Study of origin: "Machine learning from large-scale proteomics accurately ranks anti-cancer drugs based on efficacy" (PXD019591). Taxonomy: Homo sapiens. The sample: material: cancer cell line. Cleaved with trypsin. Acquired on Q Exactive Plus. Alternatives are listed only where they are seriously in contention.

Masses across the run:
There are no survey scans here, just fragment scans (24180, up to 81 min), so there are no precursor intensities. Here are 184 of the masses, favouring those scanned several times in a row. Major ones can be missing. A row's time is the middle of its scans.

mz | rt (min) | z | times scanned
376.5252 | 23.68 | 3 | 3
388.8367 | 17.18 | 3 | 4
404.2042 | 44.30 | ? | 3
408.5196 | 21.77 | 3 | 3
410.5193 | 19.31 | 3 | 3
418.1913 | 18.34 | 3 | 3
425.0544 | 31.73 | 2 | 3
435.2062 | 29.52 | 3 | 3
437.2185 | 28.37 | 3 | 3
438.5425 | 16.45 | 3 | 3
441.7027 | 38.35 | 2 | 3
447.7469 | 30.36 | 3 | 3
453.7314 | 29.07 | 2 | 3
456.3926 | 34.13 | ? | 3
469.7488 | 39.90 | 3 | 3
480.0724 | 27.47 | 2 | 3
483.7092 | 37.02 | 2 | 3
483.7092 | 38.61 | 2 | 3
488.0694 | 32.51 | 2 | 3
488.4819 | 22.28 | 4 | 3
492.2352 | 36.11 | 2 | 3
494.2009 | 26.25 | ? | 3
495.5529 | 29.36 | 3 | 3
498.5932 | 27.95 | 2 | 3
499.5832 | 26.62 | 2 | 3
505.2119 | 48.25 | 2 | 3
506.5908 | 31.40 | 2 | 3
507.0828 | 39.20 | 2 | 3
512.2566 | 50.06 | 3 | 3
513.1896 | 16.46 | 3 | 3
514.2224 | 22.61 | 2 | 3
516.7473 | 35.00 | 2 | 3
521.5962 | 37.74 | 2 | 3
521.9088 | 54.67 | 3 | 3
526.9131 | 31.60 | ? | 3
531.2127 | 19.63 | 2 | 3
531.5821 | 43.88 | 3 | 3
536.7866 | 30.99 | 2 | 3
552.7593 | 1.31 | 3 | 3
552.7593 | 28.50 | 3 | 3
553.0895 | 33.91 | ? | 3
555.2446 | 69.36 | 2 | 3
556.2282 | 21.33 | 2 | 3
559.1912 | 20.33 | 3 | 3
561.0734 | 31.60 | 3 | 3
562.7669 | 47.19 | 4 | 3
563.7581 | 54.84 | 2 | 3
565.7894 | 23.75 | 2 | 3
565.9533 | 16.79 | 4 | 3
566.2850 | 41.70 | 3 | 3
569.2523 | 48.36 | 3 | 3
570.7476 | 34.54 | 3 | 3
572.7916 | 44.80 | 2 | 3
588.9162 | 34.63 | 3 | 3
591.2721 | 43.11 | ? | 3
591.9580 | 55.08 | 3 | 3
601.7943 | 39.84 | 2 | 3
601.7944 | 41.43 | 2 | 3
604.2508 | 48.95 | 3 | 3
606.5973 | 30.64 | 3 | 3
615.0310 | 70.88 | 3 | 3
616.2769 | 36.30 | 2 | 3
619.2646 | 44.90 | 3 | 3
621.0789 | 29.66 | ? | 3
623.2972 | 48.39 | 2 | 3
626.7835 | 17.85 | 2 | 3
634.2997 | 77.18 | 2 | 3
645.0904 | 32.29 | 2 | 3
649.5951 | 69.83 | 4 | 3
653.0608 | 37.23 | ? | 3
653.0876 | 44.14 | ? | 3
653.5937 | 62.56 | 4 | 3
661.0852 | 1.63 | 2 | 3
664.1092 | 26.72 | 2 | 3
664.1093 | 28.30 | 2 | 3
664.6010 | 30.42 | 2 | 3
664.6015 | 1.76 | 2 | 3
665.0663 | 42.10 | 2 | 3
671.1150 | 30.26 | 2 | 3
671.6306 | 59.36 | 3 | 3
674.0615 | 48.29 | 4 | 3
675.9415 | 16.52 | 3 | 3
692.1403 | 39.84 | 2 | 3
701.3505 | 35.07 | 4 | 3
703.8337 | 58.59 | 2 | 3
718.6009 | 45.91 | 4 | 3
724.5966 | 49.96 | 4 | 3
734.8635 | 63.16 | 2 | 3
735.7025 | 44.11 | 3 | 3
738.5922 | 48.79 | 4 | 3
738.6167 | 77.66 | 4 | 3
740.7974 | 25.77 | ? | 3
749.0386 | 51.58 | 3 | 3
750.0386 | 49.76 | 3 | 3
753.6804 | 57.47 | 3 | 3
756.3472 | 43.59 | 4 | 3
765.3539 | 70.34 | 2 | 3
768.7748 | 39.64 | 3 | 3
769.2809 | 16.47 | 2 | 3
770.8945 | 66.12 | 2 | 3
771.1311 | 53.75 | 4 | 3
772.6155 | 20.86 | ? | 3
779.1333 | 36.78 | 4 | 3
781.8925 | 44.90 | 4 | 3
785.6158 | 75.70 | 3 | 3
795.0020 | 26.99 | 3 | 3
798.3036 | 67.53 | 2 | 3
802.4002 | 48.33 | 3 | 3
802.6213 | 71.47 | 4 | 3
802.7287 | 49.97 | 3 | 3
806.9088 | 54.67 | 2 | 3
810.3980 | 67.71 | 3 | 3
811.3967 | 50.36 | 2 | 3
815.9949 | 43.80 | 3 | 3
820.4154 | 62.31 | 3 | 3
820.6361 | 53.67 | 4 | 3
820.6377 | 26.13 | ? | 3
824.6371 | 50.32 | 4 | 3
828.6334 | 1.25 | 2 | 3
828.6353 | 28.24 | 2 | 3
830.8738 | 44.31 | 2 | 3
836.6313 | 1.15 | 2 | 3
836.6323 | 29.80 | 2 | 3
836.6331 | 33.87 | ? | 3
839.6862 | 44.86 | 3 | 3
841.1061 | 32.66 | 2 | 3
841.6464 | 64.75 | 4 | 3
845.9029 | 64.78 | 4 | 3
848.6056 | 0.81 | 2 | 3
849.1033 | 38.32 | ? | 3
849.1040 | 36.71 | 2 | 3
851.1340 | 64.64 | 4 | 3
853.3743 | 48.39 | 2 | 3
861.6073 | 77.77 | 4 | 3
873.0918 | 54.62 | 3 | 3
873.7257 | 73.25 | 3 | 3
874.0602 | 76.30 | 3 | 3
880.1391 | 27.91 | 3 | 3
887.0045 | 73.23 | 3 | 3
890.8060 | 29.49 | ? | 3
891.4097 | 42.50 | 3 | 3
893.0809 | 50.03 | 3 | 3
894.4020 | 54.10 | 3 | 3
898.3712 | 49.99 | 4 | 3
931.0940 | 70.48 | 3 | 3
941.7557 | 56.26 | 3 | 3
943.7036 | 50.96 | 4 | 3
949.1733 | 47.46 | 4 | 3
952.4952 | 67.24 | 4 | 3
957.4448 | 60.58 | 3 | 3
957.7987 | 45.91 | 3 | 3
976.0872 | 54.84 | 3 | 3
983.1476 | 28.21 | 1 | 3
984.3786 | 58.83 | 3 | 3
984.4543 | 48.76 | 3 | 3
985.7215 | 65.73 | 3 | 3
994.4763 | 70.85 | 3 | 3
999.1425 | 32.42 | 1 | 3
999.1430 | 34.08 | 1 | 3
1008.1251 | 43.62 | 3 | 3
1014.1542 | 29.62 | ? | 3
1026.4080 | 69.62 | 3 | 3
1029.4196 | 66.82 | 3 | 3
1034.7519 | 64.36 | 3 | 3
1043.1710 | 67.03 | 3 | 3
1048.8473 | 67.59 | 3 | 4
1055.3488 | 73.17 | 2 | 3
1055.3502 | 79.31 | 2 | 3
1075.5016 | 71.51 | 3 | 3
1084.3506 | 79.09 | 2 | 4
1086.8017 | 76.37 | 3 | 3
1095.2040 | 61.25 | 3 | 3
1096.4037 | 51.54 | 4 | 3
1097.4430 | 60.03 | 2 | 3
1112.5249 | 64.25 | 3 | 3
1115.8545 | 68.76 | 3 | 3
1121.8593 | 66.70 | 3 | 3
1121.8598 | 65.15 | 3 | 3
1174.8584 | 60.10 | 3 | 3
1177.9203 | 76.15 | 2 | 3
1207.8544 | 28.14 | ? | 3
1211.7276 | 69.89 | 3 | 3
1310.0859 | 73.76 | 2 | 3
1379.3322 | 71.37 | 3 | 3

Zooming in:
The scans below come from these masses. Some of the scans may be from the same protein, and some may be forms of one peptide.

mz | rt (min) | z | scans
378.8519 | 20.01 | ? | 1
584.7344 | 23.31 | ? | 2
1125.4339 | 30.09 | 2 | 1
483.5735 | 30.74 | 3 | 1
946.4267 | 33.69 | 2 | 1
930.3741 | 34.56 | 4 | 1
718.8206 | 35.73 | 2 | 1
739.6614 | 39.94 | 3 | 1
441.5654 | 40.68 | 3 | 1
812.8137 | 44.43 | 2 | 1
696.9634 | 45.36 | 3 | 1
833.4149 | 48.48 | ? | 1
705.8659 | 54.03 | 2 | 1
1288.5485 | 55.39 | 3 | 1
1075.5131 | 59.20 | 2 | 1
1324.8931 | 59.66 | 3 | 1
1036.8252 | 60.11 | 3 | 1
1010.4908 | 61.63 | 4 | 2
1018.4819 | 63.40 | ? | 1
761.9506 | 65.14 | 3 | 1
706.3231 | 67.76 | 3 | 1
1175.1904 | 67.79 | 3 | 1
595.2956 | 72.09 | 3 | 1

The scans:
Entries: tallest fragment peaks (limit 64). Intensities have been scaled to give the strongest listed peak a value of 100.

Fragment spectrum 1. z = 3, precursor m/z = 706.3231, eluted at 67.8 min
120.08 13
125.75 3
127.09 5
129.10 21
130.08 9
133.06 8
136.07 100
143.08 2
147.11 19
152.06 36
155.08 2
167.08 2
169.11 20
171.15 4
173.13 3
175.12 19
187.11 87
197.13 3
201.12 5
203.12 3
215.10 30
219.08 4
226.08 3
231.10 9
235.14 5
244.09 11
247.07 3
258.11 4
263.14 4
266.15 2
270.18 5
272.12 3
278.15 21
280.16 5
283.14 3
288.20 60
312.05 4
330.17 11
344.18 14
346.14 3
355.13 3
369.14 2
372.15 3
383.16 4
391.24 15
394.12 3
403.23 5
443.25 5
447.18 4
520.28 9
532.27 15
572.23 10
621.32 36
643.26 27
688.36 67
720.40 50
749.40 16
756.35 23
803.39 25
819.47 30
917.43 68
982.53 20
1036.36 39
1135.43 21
Sequences that fit:
1) DVY[+79.9663]DDGKYVYVVTELMK (confidence 60%)
2) DVYDDGKY[+79.9663]VYVVTELMK (confidence 35%)
What each peak is for the first candidate: 129.10 -> y1-H2O | 130.08 -> y1-NH3 | 136.07 -> imm. Y | 147.11 -> y1 | 173.13 -> VT-CO internal | 187.11 -> a2 | 201.12 -> VT internal | 215.10 -> b2 | 231.10 -> TE internal | 235.14 -> YV-CO internal | 263.14 -> YV internal | 278.15 -> y2 | 330.17 -> VTE internal | 344.18 -> TEL internal | 391.24 -> y3 | 443.25 -> VTEL internal | 520.28 -> y4 | 621.32 -> y5 | 720.40 -> y6 | 819.47 -> y7 | 982.53 -> y8 | 1036.36 -> b8 | 1135.43 -> b9

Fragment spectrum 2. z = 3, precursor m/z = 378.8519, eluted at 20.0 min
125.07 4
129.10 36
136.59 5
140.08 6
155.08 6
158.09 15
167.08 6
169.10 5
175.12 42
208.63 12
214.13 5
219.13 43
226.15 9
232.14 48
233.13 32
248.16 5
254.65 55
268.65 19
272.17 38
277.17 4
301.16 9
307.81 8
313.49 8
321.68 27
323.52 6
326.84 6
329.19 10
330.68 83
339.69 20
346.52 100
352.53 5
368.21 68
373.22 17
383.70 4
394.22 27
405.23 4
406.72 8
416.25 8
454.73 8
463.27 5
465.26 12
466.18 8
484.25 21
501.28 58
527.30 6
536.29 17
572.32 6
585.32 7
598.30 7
Sequences that fit:
1) GRAT[+79.9663]PAQTPR (confidence 99%)
What each peak is: 136.59 -> y2++ | 158.09 -> y1-NH3 | 175.12 -> y1 | 214.13 -> b2 | 233.13 -> b5-H3PO4++ | 268.65 -> b6-H3PO4++ | 272.17 -> y2 | 307.81 -> y8+++ | 368.21 -> b4-H3PO4 | 373.22 -> y3 | 465.26 -> b5-H3PO4 | 466.18 -> b4 | 484.25 -> y4-NH3 | 501.28 -> y4 | 536.29 -> b6-H3PO4 | 572.32 -> y5

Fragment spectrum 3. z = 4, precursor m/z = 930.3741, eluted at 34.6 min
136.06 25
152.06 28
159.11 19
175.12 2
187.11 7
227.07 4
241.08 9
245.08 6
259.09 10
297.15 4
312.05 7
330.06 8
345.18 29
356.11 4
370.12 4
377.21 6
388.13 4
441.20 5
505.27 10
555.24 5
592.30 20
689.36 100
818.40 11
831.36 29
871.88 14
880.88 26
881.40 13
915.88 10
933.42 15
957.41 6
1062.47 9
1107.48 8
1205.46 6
Sequences that fit:
1) SVS[+79.9663]DPVEDKKEQESDEEEEEEEEDEPSGATTR (confidence 45%)
2) SVSDPVEDKKEQES[+79.9663]DEEEEEEEEDEPSGATTR (confidence 40%)
3) something else (confidence 15%)
What each peak is for the first candidate: 159.11 -> a2 | 175.12 -> y1 | 187.11 -> b2 | 227.07 -> ED-H2O internal | 241.08 -> EE-H2O internal | 245.08 -> ED internal | 259.09 -> EE internal | 345.18 -> y7++ | 370.12 -> EEE-H2O internal | 377.21 -> y3 | 388.13 -> EEE internal | 441.20 -> DPVE internal | 505.27 -> y5 | 592.30 -> y6 | 689.36 -> y7 | 818.40 -> y8 | 933.42 -> y9 | 957.41 -> b17-H3PO4++ | 1062.47 -> y10

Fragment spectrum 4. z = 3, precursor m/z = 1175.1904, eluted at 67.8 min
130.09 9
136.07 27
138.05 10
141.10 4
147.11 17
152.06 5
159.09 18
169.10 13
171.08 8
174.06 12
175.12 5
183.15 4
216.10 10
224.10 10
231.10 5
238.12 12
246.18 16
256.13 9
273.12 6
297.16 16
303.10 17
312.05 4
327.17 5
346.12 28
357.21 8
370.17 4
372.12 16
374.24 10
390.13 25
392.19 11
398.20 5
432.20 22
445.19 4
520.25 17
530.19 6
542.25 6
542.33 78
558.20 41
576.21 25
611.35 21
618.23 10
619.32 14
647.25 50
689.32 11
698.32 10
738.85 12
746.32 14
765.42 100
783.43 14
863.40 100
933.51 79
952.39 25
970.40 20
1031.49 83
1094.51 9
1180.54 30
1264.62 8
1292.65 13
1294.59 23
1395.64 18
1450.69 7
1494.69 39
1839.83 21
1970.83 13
Sequences that fit:
1) [+42.0106]-MESWAVSHPLNTVTEDMYTNGSPAPGS[+79.9663]PAQVK (confidence 99%)
What each peak is: 130.09 -> y1-NH3 | 136.07 -> imm. Y | 141.10 -> PA-CO internal | 147.11 -> y1 | 159.09 -> imm. W | 169.10 -> PA internal | 174.06 -> b1 | 216.10 -> NT internal | 231.10 -> TE internal | 238.12 -> SPA-H2O internal | 246.18 -> y2 | 256.13 -> SPA internal | 273.12 -> TNG internal | 297.16 -> PAQ internal | 303.10 -> b2 | 346.12 -> TED internal | 357.21 -> y3-NH3 | 372.12 -> b3-H2O | 374.24 -> y3 | 390.13 -> b3 | 432.20 -> y8++ | 445.19 -> VTED internal | 542.33 -> y5 | 558.20 -> b4-H2O | 576.21 -> b4 | 611.35 -> y6-H3PO4 | 618.23 -> PGS[+79.9663]PAQ internal | 647.25 -> b5 | 689.32 -> b12-H2O++ | 698.32 -> b12++ | 738.85 -> b13-H2O++ | 746.32 -> b6 | 765.42 -> y8-H3PO4 | 863.40 -> y8 | 933.51 -> y10-H3PO4 | 952.39 -> b8-H2O | 970.40 -> b8 | 1031.49 -> y10 | 1180.54 -> b10 | 1292.65 -> y14-H3PO4 | 1294.59 -> b11 | 1395.64 -> b12 | 1494.69 -> b13 | 1839.83 -> b16

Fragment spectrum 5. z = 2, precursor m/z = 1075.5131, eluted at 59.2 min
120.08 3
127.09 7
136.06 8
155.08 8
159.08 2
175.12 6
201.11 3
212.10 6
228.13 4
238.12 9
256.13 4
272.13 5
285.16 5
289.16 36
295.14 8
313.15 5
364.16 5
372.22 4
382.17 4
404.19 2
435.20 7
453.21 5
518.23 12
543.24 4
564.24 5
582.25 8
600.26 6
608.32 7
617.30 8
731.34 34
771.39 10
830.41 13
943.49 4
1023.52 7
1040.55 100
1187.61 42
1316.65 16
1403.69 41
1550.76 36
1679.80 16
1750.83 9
Sequences that fit:
1) GPGTSAEFSEFPLVNVNDNR (confidence 99%)
What each peak is: 120.08 -> imm. F | 127.09 -> a2 | 155.08 -> b2 | 159.08 -> GT internal | 175.12 -> y1 | 212.10 -> b3 | 238.12 -> PGT-H2O internal | 256.13 -> PGT internal | 272.13 -> y2-NH3 | 285.16 -> a4 | 289.16 -> y2 | 295.14 -> b4-H2O | 313.15 -> b4 | 382.17 -> b5-H2O | 404.19 -> y3 | 453.21 -> b6-H2O | 518.23 -> y4 | 543.24 -> PGTSAE internal | 582.25 -> b7-H2O | 600.26 -> b7 | 617.30 -> y5 | 731.34 -> y6 | 830.41 -> y7 | 943.49 -> y8 | 1023.52 -> y9-NH3 | 1040.55 -> y9 | 1187.61 -> y10 | 1316.65 -> y11 | 1403.69 -> y12 | 1550.76 -> y13 | 1679.80 -> y14 | 1750.83 -> y15

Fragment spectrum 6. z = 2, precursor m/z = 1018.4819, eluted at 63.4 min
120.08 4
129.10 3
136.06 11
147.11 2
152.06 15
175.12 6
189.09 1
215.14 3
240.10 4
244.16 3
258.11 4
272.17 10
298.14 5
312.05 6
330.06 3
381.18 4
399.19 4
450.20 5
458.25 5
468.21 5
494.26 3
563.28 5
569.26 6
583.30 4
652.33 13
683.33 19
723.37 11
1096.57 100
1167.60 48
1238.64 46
Sequences that fit:
1) TSS[+79.9663]LDTLAAPYLAGHWPR (confidence 75%)
2) TSSLDT[+79.9663]LAAPYLAGHWPR (confidence 15%)
3) TS[+79.9663]SLDTLAAPYLAGHWPR (confidence 5%)
What each peak is for the first candidate: 175.12 -> y1 | 189.09 -> b2 | 215.14 -> TL internal | 258.11 -> b3-H3PO4 | 272.17 -> y2 | 458.25 -> y3 | 652.33 -> y5 | 723.37 -> y6 | 1096.57 -> y9 | 1167.60 -> y10 | 1238.64 -> y11

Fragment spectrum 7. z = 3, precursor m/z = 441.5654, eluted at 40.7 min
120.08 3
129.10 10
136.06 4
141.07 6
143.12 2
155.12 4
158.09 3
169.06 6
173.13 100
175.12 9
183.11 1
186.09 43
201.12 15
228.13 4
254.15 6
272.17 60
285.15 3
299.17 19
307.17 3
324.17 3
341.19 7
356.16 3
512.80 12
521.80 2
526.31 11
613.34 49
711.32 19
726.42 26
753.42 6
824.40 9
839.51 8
Sequences that fit:
1) TVANLLSGKS[+79.9663]PR (confidence 98%)
What each peak is: 158.09 -> y1-NH3 | 173.13 -> a2 | 175.12 -> y1 | 183.11 -> b2-H2O | 186.09 -> AN internal | 201.12 -> b2 | 228.13 -> NL internal | 254.15 -> b3-H2O | 272.17 -> y2 | 285.15 -> VAN internal | 299.17 -> ANL internal | 307.17 -> y6-H3PO4++ | 356.16 -> y6++ | 512.80 -> y10-H3PO4++ | 526.31 -> y5-H3PO4 | 613.34 -> y6-H3PO4 | 711.32 -> y6 | 726.42 -> y7-H3PO4 | 824.40 -> y7 | 839.51 -> y8-H3PO4

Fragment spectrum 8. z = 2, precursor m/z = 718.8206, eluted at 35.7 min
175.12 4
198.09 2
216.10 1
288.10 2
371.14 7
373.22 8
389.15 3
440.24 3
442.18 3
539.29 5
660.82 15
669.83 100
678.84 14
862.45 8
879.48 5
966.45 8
Sequences that fit:
1) [+42.0106]-MNTAPSRPS[+79.9663]PTR (confidence 95%)
2) [+42.0106]-MNTAPS[+79.9663]RPSPTR (confidence 5%)
What each peak is for the first candidate: 175.12 -> y1 | 198.09 -> NT-H2O internal | 216.10 -> NT internal | 288.10 -> b2 | 371.14 -> b3-H2O | 373.22 -> y3 | 389.15 -> b3 | 440.24 -> y8-H3PO4++ | 442.18 -> b4-H2O | 539.29 -> y5-H3PO4 | 669.83 -> precursor-H3PO4++ | 879.48 -> y8-H3PO4 | 966.45 -> b9-H3PO4

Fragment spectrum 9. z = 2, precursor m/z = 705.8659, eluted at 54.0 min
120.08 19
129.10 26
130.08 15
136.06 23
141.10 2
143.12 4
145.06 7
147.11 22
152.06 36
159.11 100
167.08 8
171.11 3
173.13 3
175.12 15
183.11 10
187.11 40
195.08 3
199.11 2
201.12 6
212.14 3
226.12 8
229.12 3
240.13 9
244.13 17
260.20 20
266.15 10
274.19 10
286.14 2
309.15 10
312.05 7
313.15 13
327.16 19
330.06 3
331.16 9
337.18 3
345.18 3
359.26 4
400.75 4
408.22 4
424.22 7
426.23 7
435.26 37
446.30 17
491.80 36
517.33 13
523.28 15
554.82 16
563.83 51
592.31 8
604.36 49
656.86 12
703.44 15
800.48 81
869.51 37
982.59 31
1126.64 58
Sequences that fit:
1) SVGSLS[+79.9663]PVSASVLK (confidence 99%)
What each peak is: 129.10 -> y1-H2O | 130.08 -> y1-NH3 | 145.06 -> GS internal | 147.11 -> y1 | 159.11 -> a2 | 173.13 -> SL-CO internal | 183.11 -> SL-H2O internal | 187.11 -> b2 | 201.12 -> SL internal | 226.12 -> b3-H2O | 244.13 -> b3 | 260.20 -> y2 | 313.15 -> b4-H2O | 331.16 -> b4 | 345.18 -> VSAS internal | 359.26 -> y3 | 400.75 -> y8++ | 426.23 -> b5-H2O | 435.26 -> y9-H3PO4++ | 446.30 -> y4 | 491.80 -> y10-H3PO4++ | 517.33 -> y5 | 563.83 -> y12-H3PO4++ | 604.36 -> y6 | 703.44 -> y7 | 800.48 -> y8 | 869.51 -> y9-H3PO4 | 982.59 -> y10-H3PO4 | 1126.64 -> y12-H3PO4

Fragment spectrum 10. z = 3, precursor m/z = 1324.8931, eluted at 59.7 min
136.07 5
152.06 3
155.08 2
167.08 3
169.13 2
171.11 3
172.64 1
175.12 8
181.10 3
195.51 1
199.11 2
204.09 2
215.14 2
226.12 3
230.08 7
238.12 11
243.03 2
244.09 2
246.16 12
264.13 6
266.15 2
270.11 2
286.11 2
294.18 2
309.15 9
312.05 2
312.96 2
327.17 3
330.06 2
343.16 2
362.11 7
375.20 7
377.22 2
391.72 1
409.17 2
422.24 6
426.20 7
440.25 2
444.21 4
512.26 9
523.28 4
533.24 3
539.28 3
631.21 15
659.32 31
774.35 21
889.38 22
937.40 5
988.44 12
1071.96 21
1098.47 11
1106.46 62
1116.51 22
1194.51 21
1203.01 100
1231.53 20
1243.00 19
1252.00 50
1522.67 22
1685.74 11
Sequences that fit:
1) AGPTLTDENGDDLGLPPS[+79.9663]PGDTSYYQDQVDDFHEAR (confidence 95%)
What each peak is: 155.08 -> GP internal | 171.11 -> LG internal | 175.12 -> y1 | 181.10 -> PT-H2O internal | 199.11 -> PT internal | 215.14 -> TL internal | 226.12 -> b3 | 244.09 -> EN internal | 246.16 -> y2 | 270.11 -> PGD internal | 309.15 -> b4-H2O | 327.17 -> b4 | 343.16 -> DQV internal | 362.11 -> PPS[+79.9663] internal | 375.20 -> y3 | 422.24 -> b5-H2O | 440.25 -> b5 | 512.26 -> y4 | 523.28 -> b6-H2O | 631.21 -> PPS[+79.9663]PGD internal | 659.32 -> y5 | 774.35 -> y6 | 889.38 -> y7 | 937.40 -> y15++ | 988.44 -> y8 | 1071.96 -> y18++ | 1106.46 -> y19-H3PO4++ | 1116.51 -> y9 | 1231.53 -> y10 | 1522.67 -> y12

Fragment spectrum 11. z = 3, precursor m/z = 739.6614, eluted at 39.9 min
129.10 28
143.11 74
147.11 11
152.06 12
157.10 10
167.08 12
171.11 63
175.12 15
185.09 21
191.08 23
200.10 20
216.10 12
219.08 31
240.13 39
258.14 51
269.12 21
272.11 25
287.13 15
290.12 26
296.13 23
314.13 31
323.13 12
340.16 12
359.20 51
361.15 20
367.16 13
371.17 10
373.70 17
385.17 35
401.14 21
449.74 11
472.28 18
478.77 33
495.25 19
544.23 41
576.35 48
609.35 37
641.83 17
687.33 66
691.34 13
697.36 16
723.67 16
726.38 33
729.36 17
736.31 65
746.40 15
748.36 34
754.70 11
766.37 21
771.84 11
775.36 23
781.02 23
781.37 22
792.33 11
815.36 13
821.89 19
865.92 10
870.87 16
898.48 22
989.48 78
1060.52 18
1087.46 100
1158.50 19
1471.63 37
Sequences that fit:
1) VASMAQSAPSEAPSC[+57.0215]S[+79.9663]PFGKK (confidence 90%)
2) VASMAQSAPSEAPS[+79.9663]C[+57.0215]SPFGKK (confidence 5%)
What each peak is for the first candidate: 129.10 -> y1-H2O | 147.11 -> y1 | 157.10 -> PS-CO internal | 167.08 -> PS-H2O internal | 171.11 -> b2 | 185.09 -> PS internal | 191.08 -> SM-CO internal | 200.10 -> AQ internal | 216.10 -> QS internal | 219.08 -> SM internal | 240.13 -> b3-H2O | 258.14 -> b3 | 269.12 -> AQS-H2O internal | 272.11 -> ASM-H2O internal | 287.13 -> AQS internal | 290.12 -> ASM internal | 296.13 -> PSE-H2O internal | 314.13 -> PSE internal | 361.15 -> ASMA internal | 371.17 -> b4-H2O | 385.17 -> APSE internal | 495.25 -> y9-H3PO4++ | 544.23 -> y9++ | 576.35 -> y5 | 687.33 -> y13-H3PO4++ | 736.31 -> y13++ | 766.37 -> y15-H3PO4++ | 771.84 -> y14++ | 815.36 -> y15++ | 865.92 -> y17-H3PO4++ | 870.87 -> y16-NH3++ | 989.48 -> y9-H3PO4 | 1060.52 -> y10-H3PO4 | 1087.46 -> y9 | 1158.50 -> y10 | 1471.63 -> y13

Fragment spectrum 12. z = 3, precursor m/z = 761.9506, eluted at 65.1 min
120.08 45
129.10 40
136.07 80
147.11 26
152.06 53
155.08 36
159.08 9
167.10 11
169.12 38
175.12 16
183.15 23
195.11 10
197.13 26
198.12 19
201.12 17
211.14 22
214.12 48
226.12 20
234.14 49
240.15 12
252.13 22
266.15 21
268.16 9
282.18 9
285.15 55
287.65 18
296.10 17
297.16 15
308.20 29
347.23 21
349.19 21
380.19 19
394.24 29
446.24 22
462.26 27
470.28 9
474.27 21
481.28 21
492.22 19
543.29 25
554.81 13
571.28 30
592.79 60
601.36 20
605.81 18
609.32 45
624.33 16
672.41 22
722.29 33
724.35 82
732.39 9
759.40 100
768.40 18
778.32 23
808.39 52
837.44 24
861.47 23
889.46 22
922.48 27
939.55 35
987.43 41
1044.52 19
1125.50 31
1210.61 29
Sequences that fit:
1) KS[+79.9663]PVFS[+79.9663]DEDS[+79.9663]DLDFDISK (confidence 95%)
What each peak is: 120.08 -> imm. F | 129.10 -> y1-H2O | 147.11 -> y1 | 198.12 -> b2-H3PO4 | 234.14 -> y2 | 296.10 -> b2 | 347.23 -> y3 | 394.24 -> b4-H3PO4 | 462.26 -> y4 | 492.22 -> b4 | 609.32 -> y5 | 724.35 -> y6 | 837.44 -> y7

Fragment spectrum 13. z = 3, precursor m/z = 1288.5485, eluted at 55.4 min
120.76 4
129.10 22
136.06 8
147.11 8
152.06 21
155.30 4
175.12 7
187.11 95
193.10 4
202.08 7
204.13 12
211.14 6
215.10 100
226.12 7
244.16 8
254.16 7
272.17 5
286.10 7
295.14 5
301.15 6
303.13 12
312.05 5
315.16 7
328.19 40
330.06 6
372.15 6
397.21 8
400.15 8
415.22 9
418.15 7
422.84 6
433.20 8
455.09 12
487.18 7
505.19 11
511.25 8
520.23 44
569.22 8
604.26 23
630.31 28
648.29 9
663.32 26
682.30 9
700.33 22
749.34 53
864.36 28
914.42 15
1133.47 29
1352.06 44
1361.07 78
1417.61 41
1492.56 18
Sequences that fit:
1) DVISNTSDVIGTC[+57.0215]EAADVAQKVDEDS[+79.9663]AEDTQSNDGK (confidence 90%)
What each peak is: 129.10 -> y1-H2O | 147.11 -> y1 | 187.11 -> a2 | 202.08 -> SN internal | 204.13 -> y2 | 215.10 -> b2 | 301.15 -> y3-H2O | 303.13 -> SNT internal | 315.16 -> ISN internal | 328.19 -> b3 | 397.21 -> b4-H2O | 415.22 -> b4 | 418.15 -> NTSD internal | 433.20 -> y4 | 511.25 -> b5-H2O | 520.23 -> y5 | 630.31 -> b6 | 648.29 -> y6 | 749.34 -> y7 | 864.36 -> y8 | 1133.47 -> y11-H3PO4 | 1492.56 -> y14-H3PO4

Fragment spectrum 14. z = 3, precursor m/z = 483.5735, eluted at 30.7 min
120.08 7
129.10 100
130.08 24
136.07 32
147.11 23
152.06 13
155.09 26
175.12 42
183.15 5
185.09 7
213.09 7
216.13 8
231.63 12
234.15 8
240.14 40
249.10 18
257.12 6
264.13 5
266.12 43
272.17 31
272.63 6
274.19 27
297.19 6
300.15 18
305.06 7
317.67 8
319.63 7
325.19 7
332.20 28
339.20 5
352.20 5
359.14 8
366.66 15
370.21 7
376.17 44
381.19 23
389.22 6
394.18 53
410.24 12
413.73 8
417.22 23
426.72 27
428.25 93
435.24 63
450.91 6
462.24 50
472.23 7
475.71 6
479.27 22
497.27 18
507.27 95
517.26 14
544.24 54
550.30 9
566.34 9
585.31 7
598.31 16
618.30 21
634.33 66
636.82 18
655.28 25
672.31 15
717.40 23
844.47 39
Sequences that fit:
1) HQQIPLHS[+79.9663]PPSK (confidence 99%)
What each peak is: 129.10 -> y1-H2O | 130.08 -> y1-NH3 | 147.11 -> y1 | 185.09 -> PS internal | 216.13 -> y2-H2O | 234.15 -> y2 | 249.10 -> b2-NH3 | 257.12 -> QQ internal | 266.12 -> b2 | 305.06 -> HS[+79.9663] internal | 317.67 -> y6-H3PO4++ | 339.20 -> QIP internal | 366.66 -> y6++ | 370.21 -> QQI internal | 376.17 -> b3-H2O | 394.18 -> b3 | 410.24 -> y4-H2O | 428.25 -> y4 | 450.91 -> precursor-H3PO4+++ | 462.24 -> b8-H3PO4++ | 497.27 -> y5-H3PO4 | 507.27 -> b4 | 634.33 -> y6-H3PO4 | 717.40 -> b6 | 844.47 -> y8-H3PO4

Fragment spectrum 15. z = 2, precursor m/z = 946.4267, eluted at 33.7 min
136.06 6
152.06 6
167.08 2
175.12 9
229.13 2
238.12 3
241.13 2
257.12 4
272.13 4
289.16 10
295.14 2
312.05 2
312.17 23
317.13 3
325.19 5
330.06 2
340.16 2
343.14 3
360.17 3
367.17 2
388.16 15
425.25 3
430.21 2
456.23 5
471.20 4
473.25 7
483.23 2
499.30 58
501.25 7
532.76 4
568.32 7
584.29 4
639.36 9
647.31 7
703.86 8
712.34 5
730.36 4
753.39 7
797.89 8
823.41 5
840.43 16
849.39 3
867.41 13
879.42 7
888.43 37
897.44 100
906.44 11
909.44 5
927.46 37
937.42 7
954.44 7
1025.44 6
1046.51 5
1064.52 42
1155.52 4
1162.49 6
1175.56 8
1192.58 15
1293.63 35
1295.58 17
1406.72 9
Sequences that fit:
1) AGAGMITQHSSNAS[+79.9663]PINR (confidence 99%)
What each peak is: 175.12 -> y1 | 229.13 -> a4 | 257.12 -> b4 | 272.13 -> y2-NH3 | 289.16 -> y2 | 317.13 -> GAGM internal | 325.19 -> PIN internal | 360.17 -> a5 | 367.17 -> TQH internal | 388.16 -> b5 | 473.25 -> a6 | 483.23 -> b6-H2O | 499.30 -> y4 | 501.25 -> b6 | 532.76 -> y10-H3PO4++ | 568.32 -> y5-H3PO4 | 584.29 -> b7-H2O | 639.36 -> y6-H3PO4 | 647.31 -> y12-H3PO4++ | 703.86 -> y13-H3PO4++ | 712.34 -> b8-H2O | 730.36 -> b8 | 753.39 -> y7-H3PO4 | 797.89 -> y15-H3PO4++ | 840.43 -> y8-H3PO4 | 849.39 -> b9-H2O | 867.41 -> b9 | 897.44 -> precursor-H3PO4++ | 927.46 -> y9-H3PO4 | 937.42 -> precursor-H2O++ | 954.44 -> b10 | 1025.44 -> y9 | 1064.52 -> y10-H3PO4 | 1155.52 -> b12 | 1162.49 -> y10 | 1192.58 -> y11-H3PO4 | 1293.63 -> y12-H3PO4 | 1295.58 -> b14-H3PO4 | 1406.72 -> y13-H3PO4

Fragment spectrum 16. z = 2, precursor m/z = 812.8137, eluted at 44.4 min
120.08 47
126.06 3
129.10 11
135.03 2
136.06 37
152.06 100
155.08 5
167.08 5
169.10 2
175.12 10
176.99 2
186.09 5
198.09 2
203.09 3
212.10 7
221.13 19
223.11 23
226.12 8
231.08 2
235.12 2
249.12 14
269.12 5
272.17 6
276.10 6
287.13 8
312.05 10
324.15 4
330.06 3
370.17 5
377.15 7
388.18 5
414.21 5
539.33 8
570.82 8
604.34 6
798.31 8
Sequences that fit:
1) AGM[+15.9949]TSS[+79.9663]PDATTGQTFG (confidence 50%)
2) AGM[+15.9949]TSSPDAT[+79.9663]TGQTFG (confidence 15%)
3) AGM[+15.9949]TSSPDATT[+79.9663]GQTFG (confidence 10%)
4) AGM[+15.9949]TS[+79.9663]SPDATTGQTFG (confidence 10%)
5) something else (confidence 15%)
What each peak is for the first candidate: 120.08 -> imm. F | 212.10 -> b3-CH4SO | 223.11 -> y2 | 269.12 -> TGQ-H2O internal | 276.10 -> b3 | 287.13 -> TGQ internal | 324.15 -> y3 | 377.15 -> b4 | 388.18 -> TTGQ internal

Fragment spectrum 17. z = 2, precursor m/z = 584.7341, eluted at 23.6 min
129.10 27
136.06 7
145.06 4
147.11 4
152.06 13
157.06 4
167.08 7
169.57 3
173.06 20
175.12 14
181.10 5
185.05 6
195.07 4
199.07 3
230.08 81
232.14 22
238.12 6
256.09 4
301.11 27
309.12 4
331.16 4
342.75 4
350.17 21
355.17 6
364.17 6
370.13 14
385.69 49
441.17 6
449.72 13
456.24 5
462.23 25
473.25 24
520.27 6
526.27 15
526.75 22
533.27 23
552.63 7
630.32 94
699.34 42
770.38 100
Sequences that fit:
1) DGGAAS[+79.9663]PATEGR (confidence 99%)
What each peak is: 145.06 -> a2 | 173.06 -> b2 | 175.12 -> y1 | 230.08 -> b3 | 232.14 -> y2 | 301.11 -> b4 | 350.17 -> y7-H3PO4++ | 385.69 -> y8-H3PO4++ | 441.17 -> b6-H3PO4 | 449.72 -> y10-H3PO4++ | 462.23 -> y4 | 533.27 -> y5 | 630.32 -> y6 | 699.34 -> y7-H3PO4 | 770.38 -> y8-H3PO4

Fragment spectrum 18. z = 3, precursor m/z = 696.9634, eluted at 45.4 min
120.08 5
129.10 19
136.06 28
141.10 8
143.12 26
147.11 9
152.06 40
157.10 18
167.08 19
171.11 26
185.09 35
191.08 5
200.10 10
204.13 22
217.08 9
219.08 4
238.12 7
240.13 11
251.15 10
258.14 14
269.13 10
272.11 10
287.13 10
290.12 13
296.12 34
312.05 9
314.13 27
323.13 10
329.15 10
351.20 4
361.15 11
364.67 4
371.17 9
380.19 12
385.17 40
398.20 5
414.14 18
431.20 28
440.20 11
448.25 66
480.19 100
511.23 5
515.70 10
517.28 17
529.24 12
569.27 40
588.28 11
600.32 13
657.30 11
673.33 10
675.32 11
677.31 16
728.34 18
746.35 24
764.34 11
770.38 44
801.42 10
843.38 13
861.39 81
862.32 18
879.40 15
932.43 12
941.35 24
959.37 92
Compared with scan 11, this peptide measures about 128.09 Da lighter. The peaks in common include that scan's b2, b3 and y1. Shifted by that mass, divided by the ion's charge: scan 11's y5 to 448.25 (y4 here), y9 to 959.37 (y8 here), y9++ to 480.19 (y8++ here).
Sequences that fit:
1) VASMAQSAPSEAPSC[+57.0215]S[+79.9663]PFGK (confidence 98%)
What each peak is: 120.08 -> imm. F | 129.10 -> y1-H2O | 143.12 -> a2 | 147.11 -> y1 | 157.10 -> PS-CO internal | 167.08 -> PS-H2O internal | 171.11 -> b2 | 185.09 -> PS internal | 191.08 -> SM-CO internal | 200.10 -> AQ internal | 204.13 -> y2 | 217.08 -> SE internal | 219.08 -> SM internal | 240.13 -> b3-H2O | 258.14 -> b3 | 269.13 -> AQS-H2O internal | 272.11 -> ASM-H2O internal | 287.13 -> AQS internal | 290.12 -> ASM internal | 296.12 -> PSE-H2O internal | 314.13 -> PSE internal | 351.20 -> y3 | 361.15 -> ASMA internal | 371.17 -> b4-H2O | 385.17 -> APSE internal | 431.20 -> y8-H3PO4++ | 448.25 -> y4 | 480.19 -> y8++ | 515.70 -> y9++ | 517.28 -> y5-H3PO4 | 588.28 -> b6 | 657.30 -> b7-H2O | 675.32 -> b7 | 677.31 -> y6-H3PO4 | 728.34 -> b8-H2O | 746.35 -> b8 | 764.34 -> y7-H3PO4 | 861.39 -> y8-H3PO4 | 932.43 -> y9-H3PO4 | 941.35 -> y8-H2O | 959.37 -> y8

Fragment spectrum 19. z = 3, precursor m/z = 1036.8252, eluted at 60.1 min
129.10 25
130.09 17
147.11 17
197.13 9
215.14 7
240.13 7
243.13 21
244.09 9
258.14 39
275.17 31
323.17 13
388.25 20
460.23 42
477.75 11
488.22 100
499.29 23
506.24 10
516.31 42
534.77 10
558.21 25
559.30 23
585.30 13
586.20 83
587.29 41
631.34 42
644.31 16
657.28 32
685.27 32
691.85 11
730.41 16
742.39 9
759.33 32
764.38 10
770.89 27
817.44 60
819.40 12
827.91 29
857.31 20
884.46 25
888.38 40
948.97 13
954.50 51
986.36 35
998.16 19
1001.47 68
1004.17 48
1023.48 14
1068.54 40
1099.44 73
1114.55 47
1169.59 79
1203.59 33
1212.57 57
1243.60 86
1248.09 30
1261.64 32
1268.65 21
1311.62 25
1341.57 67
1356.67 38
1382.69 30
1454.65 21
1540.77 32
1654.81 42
Sequences that fit:
1) [-17.0265]-QGS[+79.9663]LHVGDEILEINGTNVTNHSVDQLQK (confidence 99%)
What each peak is: 129.10 -> y1-H2O | 130.09 -> y1-NH3 | 147.11 -> y1 | 215.14 -> EI-CO internal | 243.13 -> EI internal | 244.09 -> DQ internal | 258.14 -> y2-NH3 | 275.17 -> y2 | 388.25 -> y3 | 477.75 -> y8++ | 488.22 -> b5-H3PO4 | 499.29 -> y4-NH3 | 516.31 -> y4 | 534.77 -> y9++ | 558.21 -> a5 | 585.30 -> y10++ | 586.20 -> b5 | 587.29 -> b6-H3PO4 | 631.34 -> y5 | 644.31 -> b7-H3PO4 | 657.28 -> a6 | 685.27 -> b6 | 691.85 -> y12++ | 730.41 -> y6 | 742.39 -> y13++ | 764.38 -> b15-H3PO4++ | 770.89 -> y14++ | 817.44 -> y7 | 819.40 -> y15-NH3++ | 827.91 -> y15++ | 857.31 -> b8 | 884.46 -> y16++ | 888.38 -> b9-H3PO4 | 948.97 -> y17++ | 954.50 -> y8 | 986.36 -> b9 | 1001.47 -> b10-H3PO4 | 1004.17 -> precursor-H3PO4+++ | 1068.54 -> y9 | 1099.44 -> b10 | 1114.55 -> b11-H3PO4 | 1169.59 -> y10 | 1203.59 -> y22-H2O++ | 1243.60 -> b12-H3PO4 | 1248.09 -> b24-H3PO4++ | 1268.65 -> y11 | 1341.57 -> b12 | 1356.67 -> b13-H3PO4 | 1382.69 -> y12 | 1454.65 -> b13 | 1540.77 -> y14 | 1654.81 -> y15

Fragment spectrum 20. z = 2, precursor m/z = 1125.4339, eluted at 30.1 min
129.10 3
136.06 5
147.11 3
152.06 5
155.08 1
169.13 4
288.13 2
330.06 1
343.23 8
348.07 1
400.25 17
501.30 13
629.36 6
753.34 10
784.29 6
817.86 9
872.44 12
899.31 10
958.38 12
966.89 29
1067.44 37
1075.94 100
Sequences that fit:
1) FAS[+79.9663]DDEHDEHDENGATGPVK (confidence 99%)
What each peak is: 129.10 -> y1-H2O | 147.11 -> y1 | 288.13 -> b3-H3PO4 | 343.23 -> y3 | 400.25 -> y4 | 501.30 -> y5 | 629.36 -> y7 | 753.34 -> y14++ | 784.29 -> b7-H3PO4 | 817.86 -> y15++ | 872.44 -> y9 | 899.31 -> b8-H3PO4

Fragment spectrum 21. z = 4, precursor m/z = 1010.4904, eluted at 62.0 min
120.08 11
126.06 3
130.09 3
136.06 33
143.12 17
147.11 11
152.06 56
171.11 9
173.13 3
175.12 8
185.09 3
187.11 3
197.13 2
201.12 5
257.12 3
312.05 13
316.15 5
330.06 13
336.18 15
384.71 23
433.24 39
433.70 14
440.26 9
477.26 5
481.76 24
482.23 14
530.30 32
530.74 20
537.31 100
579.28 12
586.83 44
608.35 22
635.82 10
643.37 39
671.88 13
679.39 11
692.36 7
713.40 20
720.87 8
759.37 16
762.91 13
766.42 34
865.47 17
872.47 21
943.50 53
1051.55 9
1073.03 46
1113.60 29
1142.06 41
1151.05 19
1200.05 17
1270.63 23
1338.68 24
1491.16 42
Sequences that fit:
1) GS[+79.9663]PPRPPPPPPLLGTVSS[+79.9663]PSSSPTHLWTGEVSAAPPPAR (confidence 75%)
2) GS[+79.9663]PPRPPPPPPLLGTVS[+79.9663]SPSSSPTHLWTGEVSAAPPPAR (confidence 10%)
3) GS[+79.9663]PPRPPPPPPLLGTVSSPSSS[+79.9663]PTHLWTGEVSAAPPPAR (confidence 5%)
What each peak is for the first candidate: 143.12 -> LG-CO internal | 171.11 -> LG internal | 173.13 -> TV-CO internal | 175.12 -> y1 | 185.09 -> PS internal | 187.11 -> VS internal | 201.12 -> TV internal | 316.15 -> EVS internal | 336.18 -> b7-H3PO4++ | 384.71 -> b8-H3PO4++ | 433.24 -> b9-H3PO4++ | 433.70 -> b8++ | 440.26 -> y4 | 477.26 -> b5-H3PO4 | 481.76 -> b10-H3PO4++ | 482.23 -> b9++ | 530.30 -> b11-H3PO4++ | 530.74 -> b10++ | 537.31 -> y5 | 579.28 -> b11++ | 586.83 -> b12-H3PO4++ | 608.35 -> y6 | 635.82 -> b12++ | 643.37 -> b13-H3PO4++ | 671.88 -> b14-H3PO4++ | 679.39 -> y7 | 692.36 -> b13++ | 720.87 -> b14++ | 766.42 -> y8 | 865.47 -> y9 | 1051.55 -> y11 | 1073.03 -> y21++ | 1151.05 -> y23-H3PO4++ | 1200.05 -> y23++ | 1270.63 -> b12 | 1338.68 -> y13

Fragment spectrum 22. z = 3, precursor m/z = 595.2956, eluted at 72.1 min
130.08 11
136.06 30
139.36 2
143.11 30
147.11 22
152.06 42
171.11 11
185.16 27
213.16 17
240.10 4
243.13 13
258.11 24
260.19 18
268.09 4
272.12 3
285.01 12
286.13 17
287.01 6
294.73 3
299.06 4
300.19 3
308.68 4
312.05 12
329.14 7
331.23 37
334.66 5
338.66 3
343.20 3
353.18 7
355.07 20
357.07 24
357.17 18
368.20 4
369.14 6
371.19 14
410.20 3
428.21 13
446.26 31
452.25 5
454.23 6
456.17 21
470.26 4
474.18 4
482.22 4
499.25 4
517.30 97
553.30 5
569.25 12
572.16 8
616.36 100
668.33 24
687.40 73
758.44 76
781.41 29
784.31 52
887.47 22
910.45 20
Sequences that fit:
1) VLSTS[+79.9663]TDLEAAVADALK (confidence 50%)
2) VLST[+79.9663]STDLEAAVADALK (confidence 25%)
3) VLSTST[+79.9663]DLEAAVADALK (confidence 15%)
4) VLS[+79.9663]TSTDLEAAVADALK (confidence 5%)
What each peak is for the first candidate: 130.08 -> y1-NH3 | 147.11 -> y1 | 171.11 -> AV internal | 185.16 -> a2 | 213.16 -> b2 | 243.13 -> LE internal | 258.11 -> ADA internal | 260.19 -> y2 | 272.12 -> EAA internal | 300.19 -> b3 | 308.68 -> y6++ | 331.23 -> y3 | 357.17 -> AVAD internal | 371.19 -> EAAV internal | 446.26 -> y4 | 470.26 -> b5-H3PO4 | 517.30 -> y5 | 616.36 -> y6 | 687.40 -> y7 | 758.44 -> y8 | 784.31 -> b7 | 887.47 -> y9

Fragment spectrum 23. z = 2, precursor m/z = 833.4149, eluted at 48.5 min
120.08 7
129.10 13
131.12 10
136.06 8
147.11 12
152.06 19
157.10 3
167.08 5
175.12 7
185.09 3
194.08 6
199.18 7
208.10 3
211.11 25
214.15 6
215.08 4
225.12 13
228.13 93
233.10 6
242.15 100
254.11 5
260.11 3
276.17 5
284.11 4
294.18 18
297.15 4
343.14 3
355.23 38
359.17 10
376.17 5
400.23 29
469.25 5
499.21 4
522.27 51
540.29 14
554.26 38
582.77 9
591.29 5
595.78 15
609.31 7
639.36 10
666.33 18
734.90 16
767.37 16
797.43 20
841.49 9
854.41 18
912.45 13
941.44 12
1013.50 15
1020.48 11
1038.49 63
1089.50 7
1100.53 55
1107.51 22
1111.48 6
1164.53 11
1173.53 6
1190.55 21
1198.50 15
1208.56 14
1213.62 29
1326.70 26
Sequences that fit:
1) IQIISTDSAVAS[+79.9663]PQR (confidence 99%)
What each peak is: 175.12 -> y1 | 214.15 -> a2 | 225.12 -> b2-NH3 | 242.15 -> b2 | 355.23 -> b3 | 400.23 -> y3 | 469.25 -> y4-H3PO4 | 540.29 -> y5-H3PO4 | 797.43 -> y8-H3PO4 | 1013.50 -> y10-H3PO4 | 1100.53 -> y11-H3PO4 | 1111.48 -> y10 | 1198.50 -> y11 | 1213.62 -> y12-H3PO4 | 1326.70 -> y13-H3PO4

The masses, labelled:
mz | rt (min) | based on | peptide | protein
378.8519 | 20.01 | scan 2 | GRAT[+79.9663]PAQTPR | MCM4
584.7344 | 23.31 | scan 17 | DGGAAS[+79.9663]PATEGR | CLASP1
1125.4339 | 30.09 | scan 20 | FAS[+79.9663]DDEHDEHDENGATGPVK | SSB
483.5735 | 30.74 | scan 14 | HQQIPLHS[+79.9663]PPSK | PHC3
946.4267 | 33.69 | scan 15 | AGAGMITQHSSNAS[+79.9663]PINR | SLTM
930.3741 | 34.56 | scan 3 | SVS[+79.9663]DPVEDKKEQESDEEEEEEEEDEPSGATTR (site uncertain) | BOD1L1
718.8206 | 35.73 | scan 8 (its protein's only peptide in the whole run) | [+42.0106]-MNTAPSRPS[+79.9663]PTR (site uncertain) | NCOA5 (rests on one peptide)
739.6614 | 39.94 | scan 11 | VASMAQSAPSEAPSC[+57.0215]S[+79.9663]PFGKK (site uncertain) | MPP1
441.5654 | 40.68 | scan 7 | TVANLLSGKS[+79.9663]PR | TCOF1
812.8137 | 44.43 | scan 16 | AGM[+15.9949]TSS[+79.9663]PDATTGQTFG (site uncertain) | ZNF148
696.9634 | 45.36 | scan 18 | VASMAQSAPSEAPSC[+57.0215]S[+79.9663]PFGK | MPP1
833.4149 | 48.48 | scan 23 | IQIISTDSAVAS[+79.9663]PQR | NR2C2
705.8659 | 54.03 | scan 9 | SVGSLS[+79.9663]PVSASVLK | DBF4
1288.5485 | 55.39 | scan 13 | DVISNTSDVIGTC[+57.0215]EAADVAQKVDEDS[+79.9663]AEDTQSNDGK | SLK
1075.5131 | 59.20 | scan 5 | GPGTSAEFSEFPLVNVNDNR | ZNF148
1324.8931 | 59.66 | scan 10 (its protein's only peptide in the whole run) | AGPTLTDENGDDLGLPPS[+79.9663]PGDTSYYQDQVDDFHEAR | UTP3 (rests on one peptide)
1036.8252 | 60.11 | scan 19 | [-17.0265]-QGS[+79.9663]LHVGDEILEINGTNVTNHSVDQLQK | MPP1
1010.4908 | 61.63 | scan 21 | GS[+79.9663]PPRPPPPPPLLGTVSS[+79.9663]PSSSPTHLWTGEVSAAPPPAR (site uncertain) | FAM117B
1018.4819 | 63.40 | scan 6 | TSS[+79.9663]LDTLAAPYLAGHWPR (site uncertain) | FAM117B
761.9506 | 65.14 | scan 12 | KS[+79.9663]PVFS[+79.9663]DEDS[+79.9663]DLDFDISK | MPHOSPH10
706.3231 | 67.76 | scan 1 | DVY[+79.9663]DDGKYVYVVTELMK (site uncertain) | RPS6KA3
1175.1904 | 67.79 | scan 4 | [+42.0106]-MESWAVSHPLNTVTEDMYTNGSPAPGS[+79.9663]PAQVK | a variant or close relative of MPP1
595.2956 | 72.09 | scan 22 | VLSTS[+79.9663]TDLEAAVADALK (site uncertain) | CLASP1

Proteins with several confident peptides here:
- Scans 4, 11, 18 and 19: 4 peptides of 55 kDa erythrocyte membrane protein (MPP1, Q00013) or of its close relatives.
- Scans 5 and 16: 2 peptides of Zinc finger protein 148 (ZNF148, Q9UQR1). These scans cover residues 759-794 of its 794 residues.
- Scans 6 and 21: 2 peptides of Protein FAM117B (FAM117B, Q6P1L5). These scans cover residues 135-173 and 218-235 of its 589 residues.
- Scans 17 and 22: 2 peptides of CLIP-associating protein 1 (CLASP1, Q7Z460). These scans cover residues 793-809 and 1218-1229 of its 1538 residues.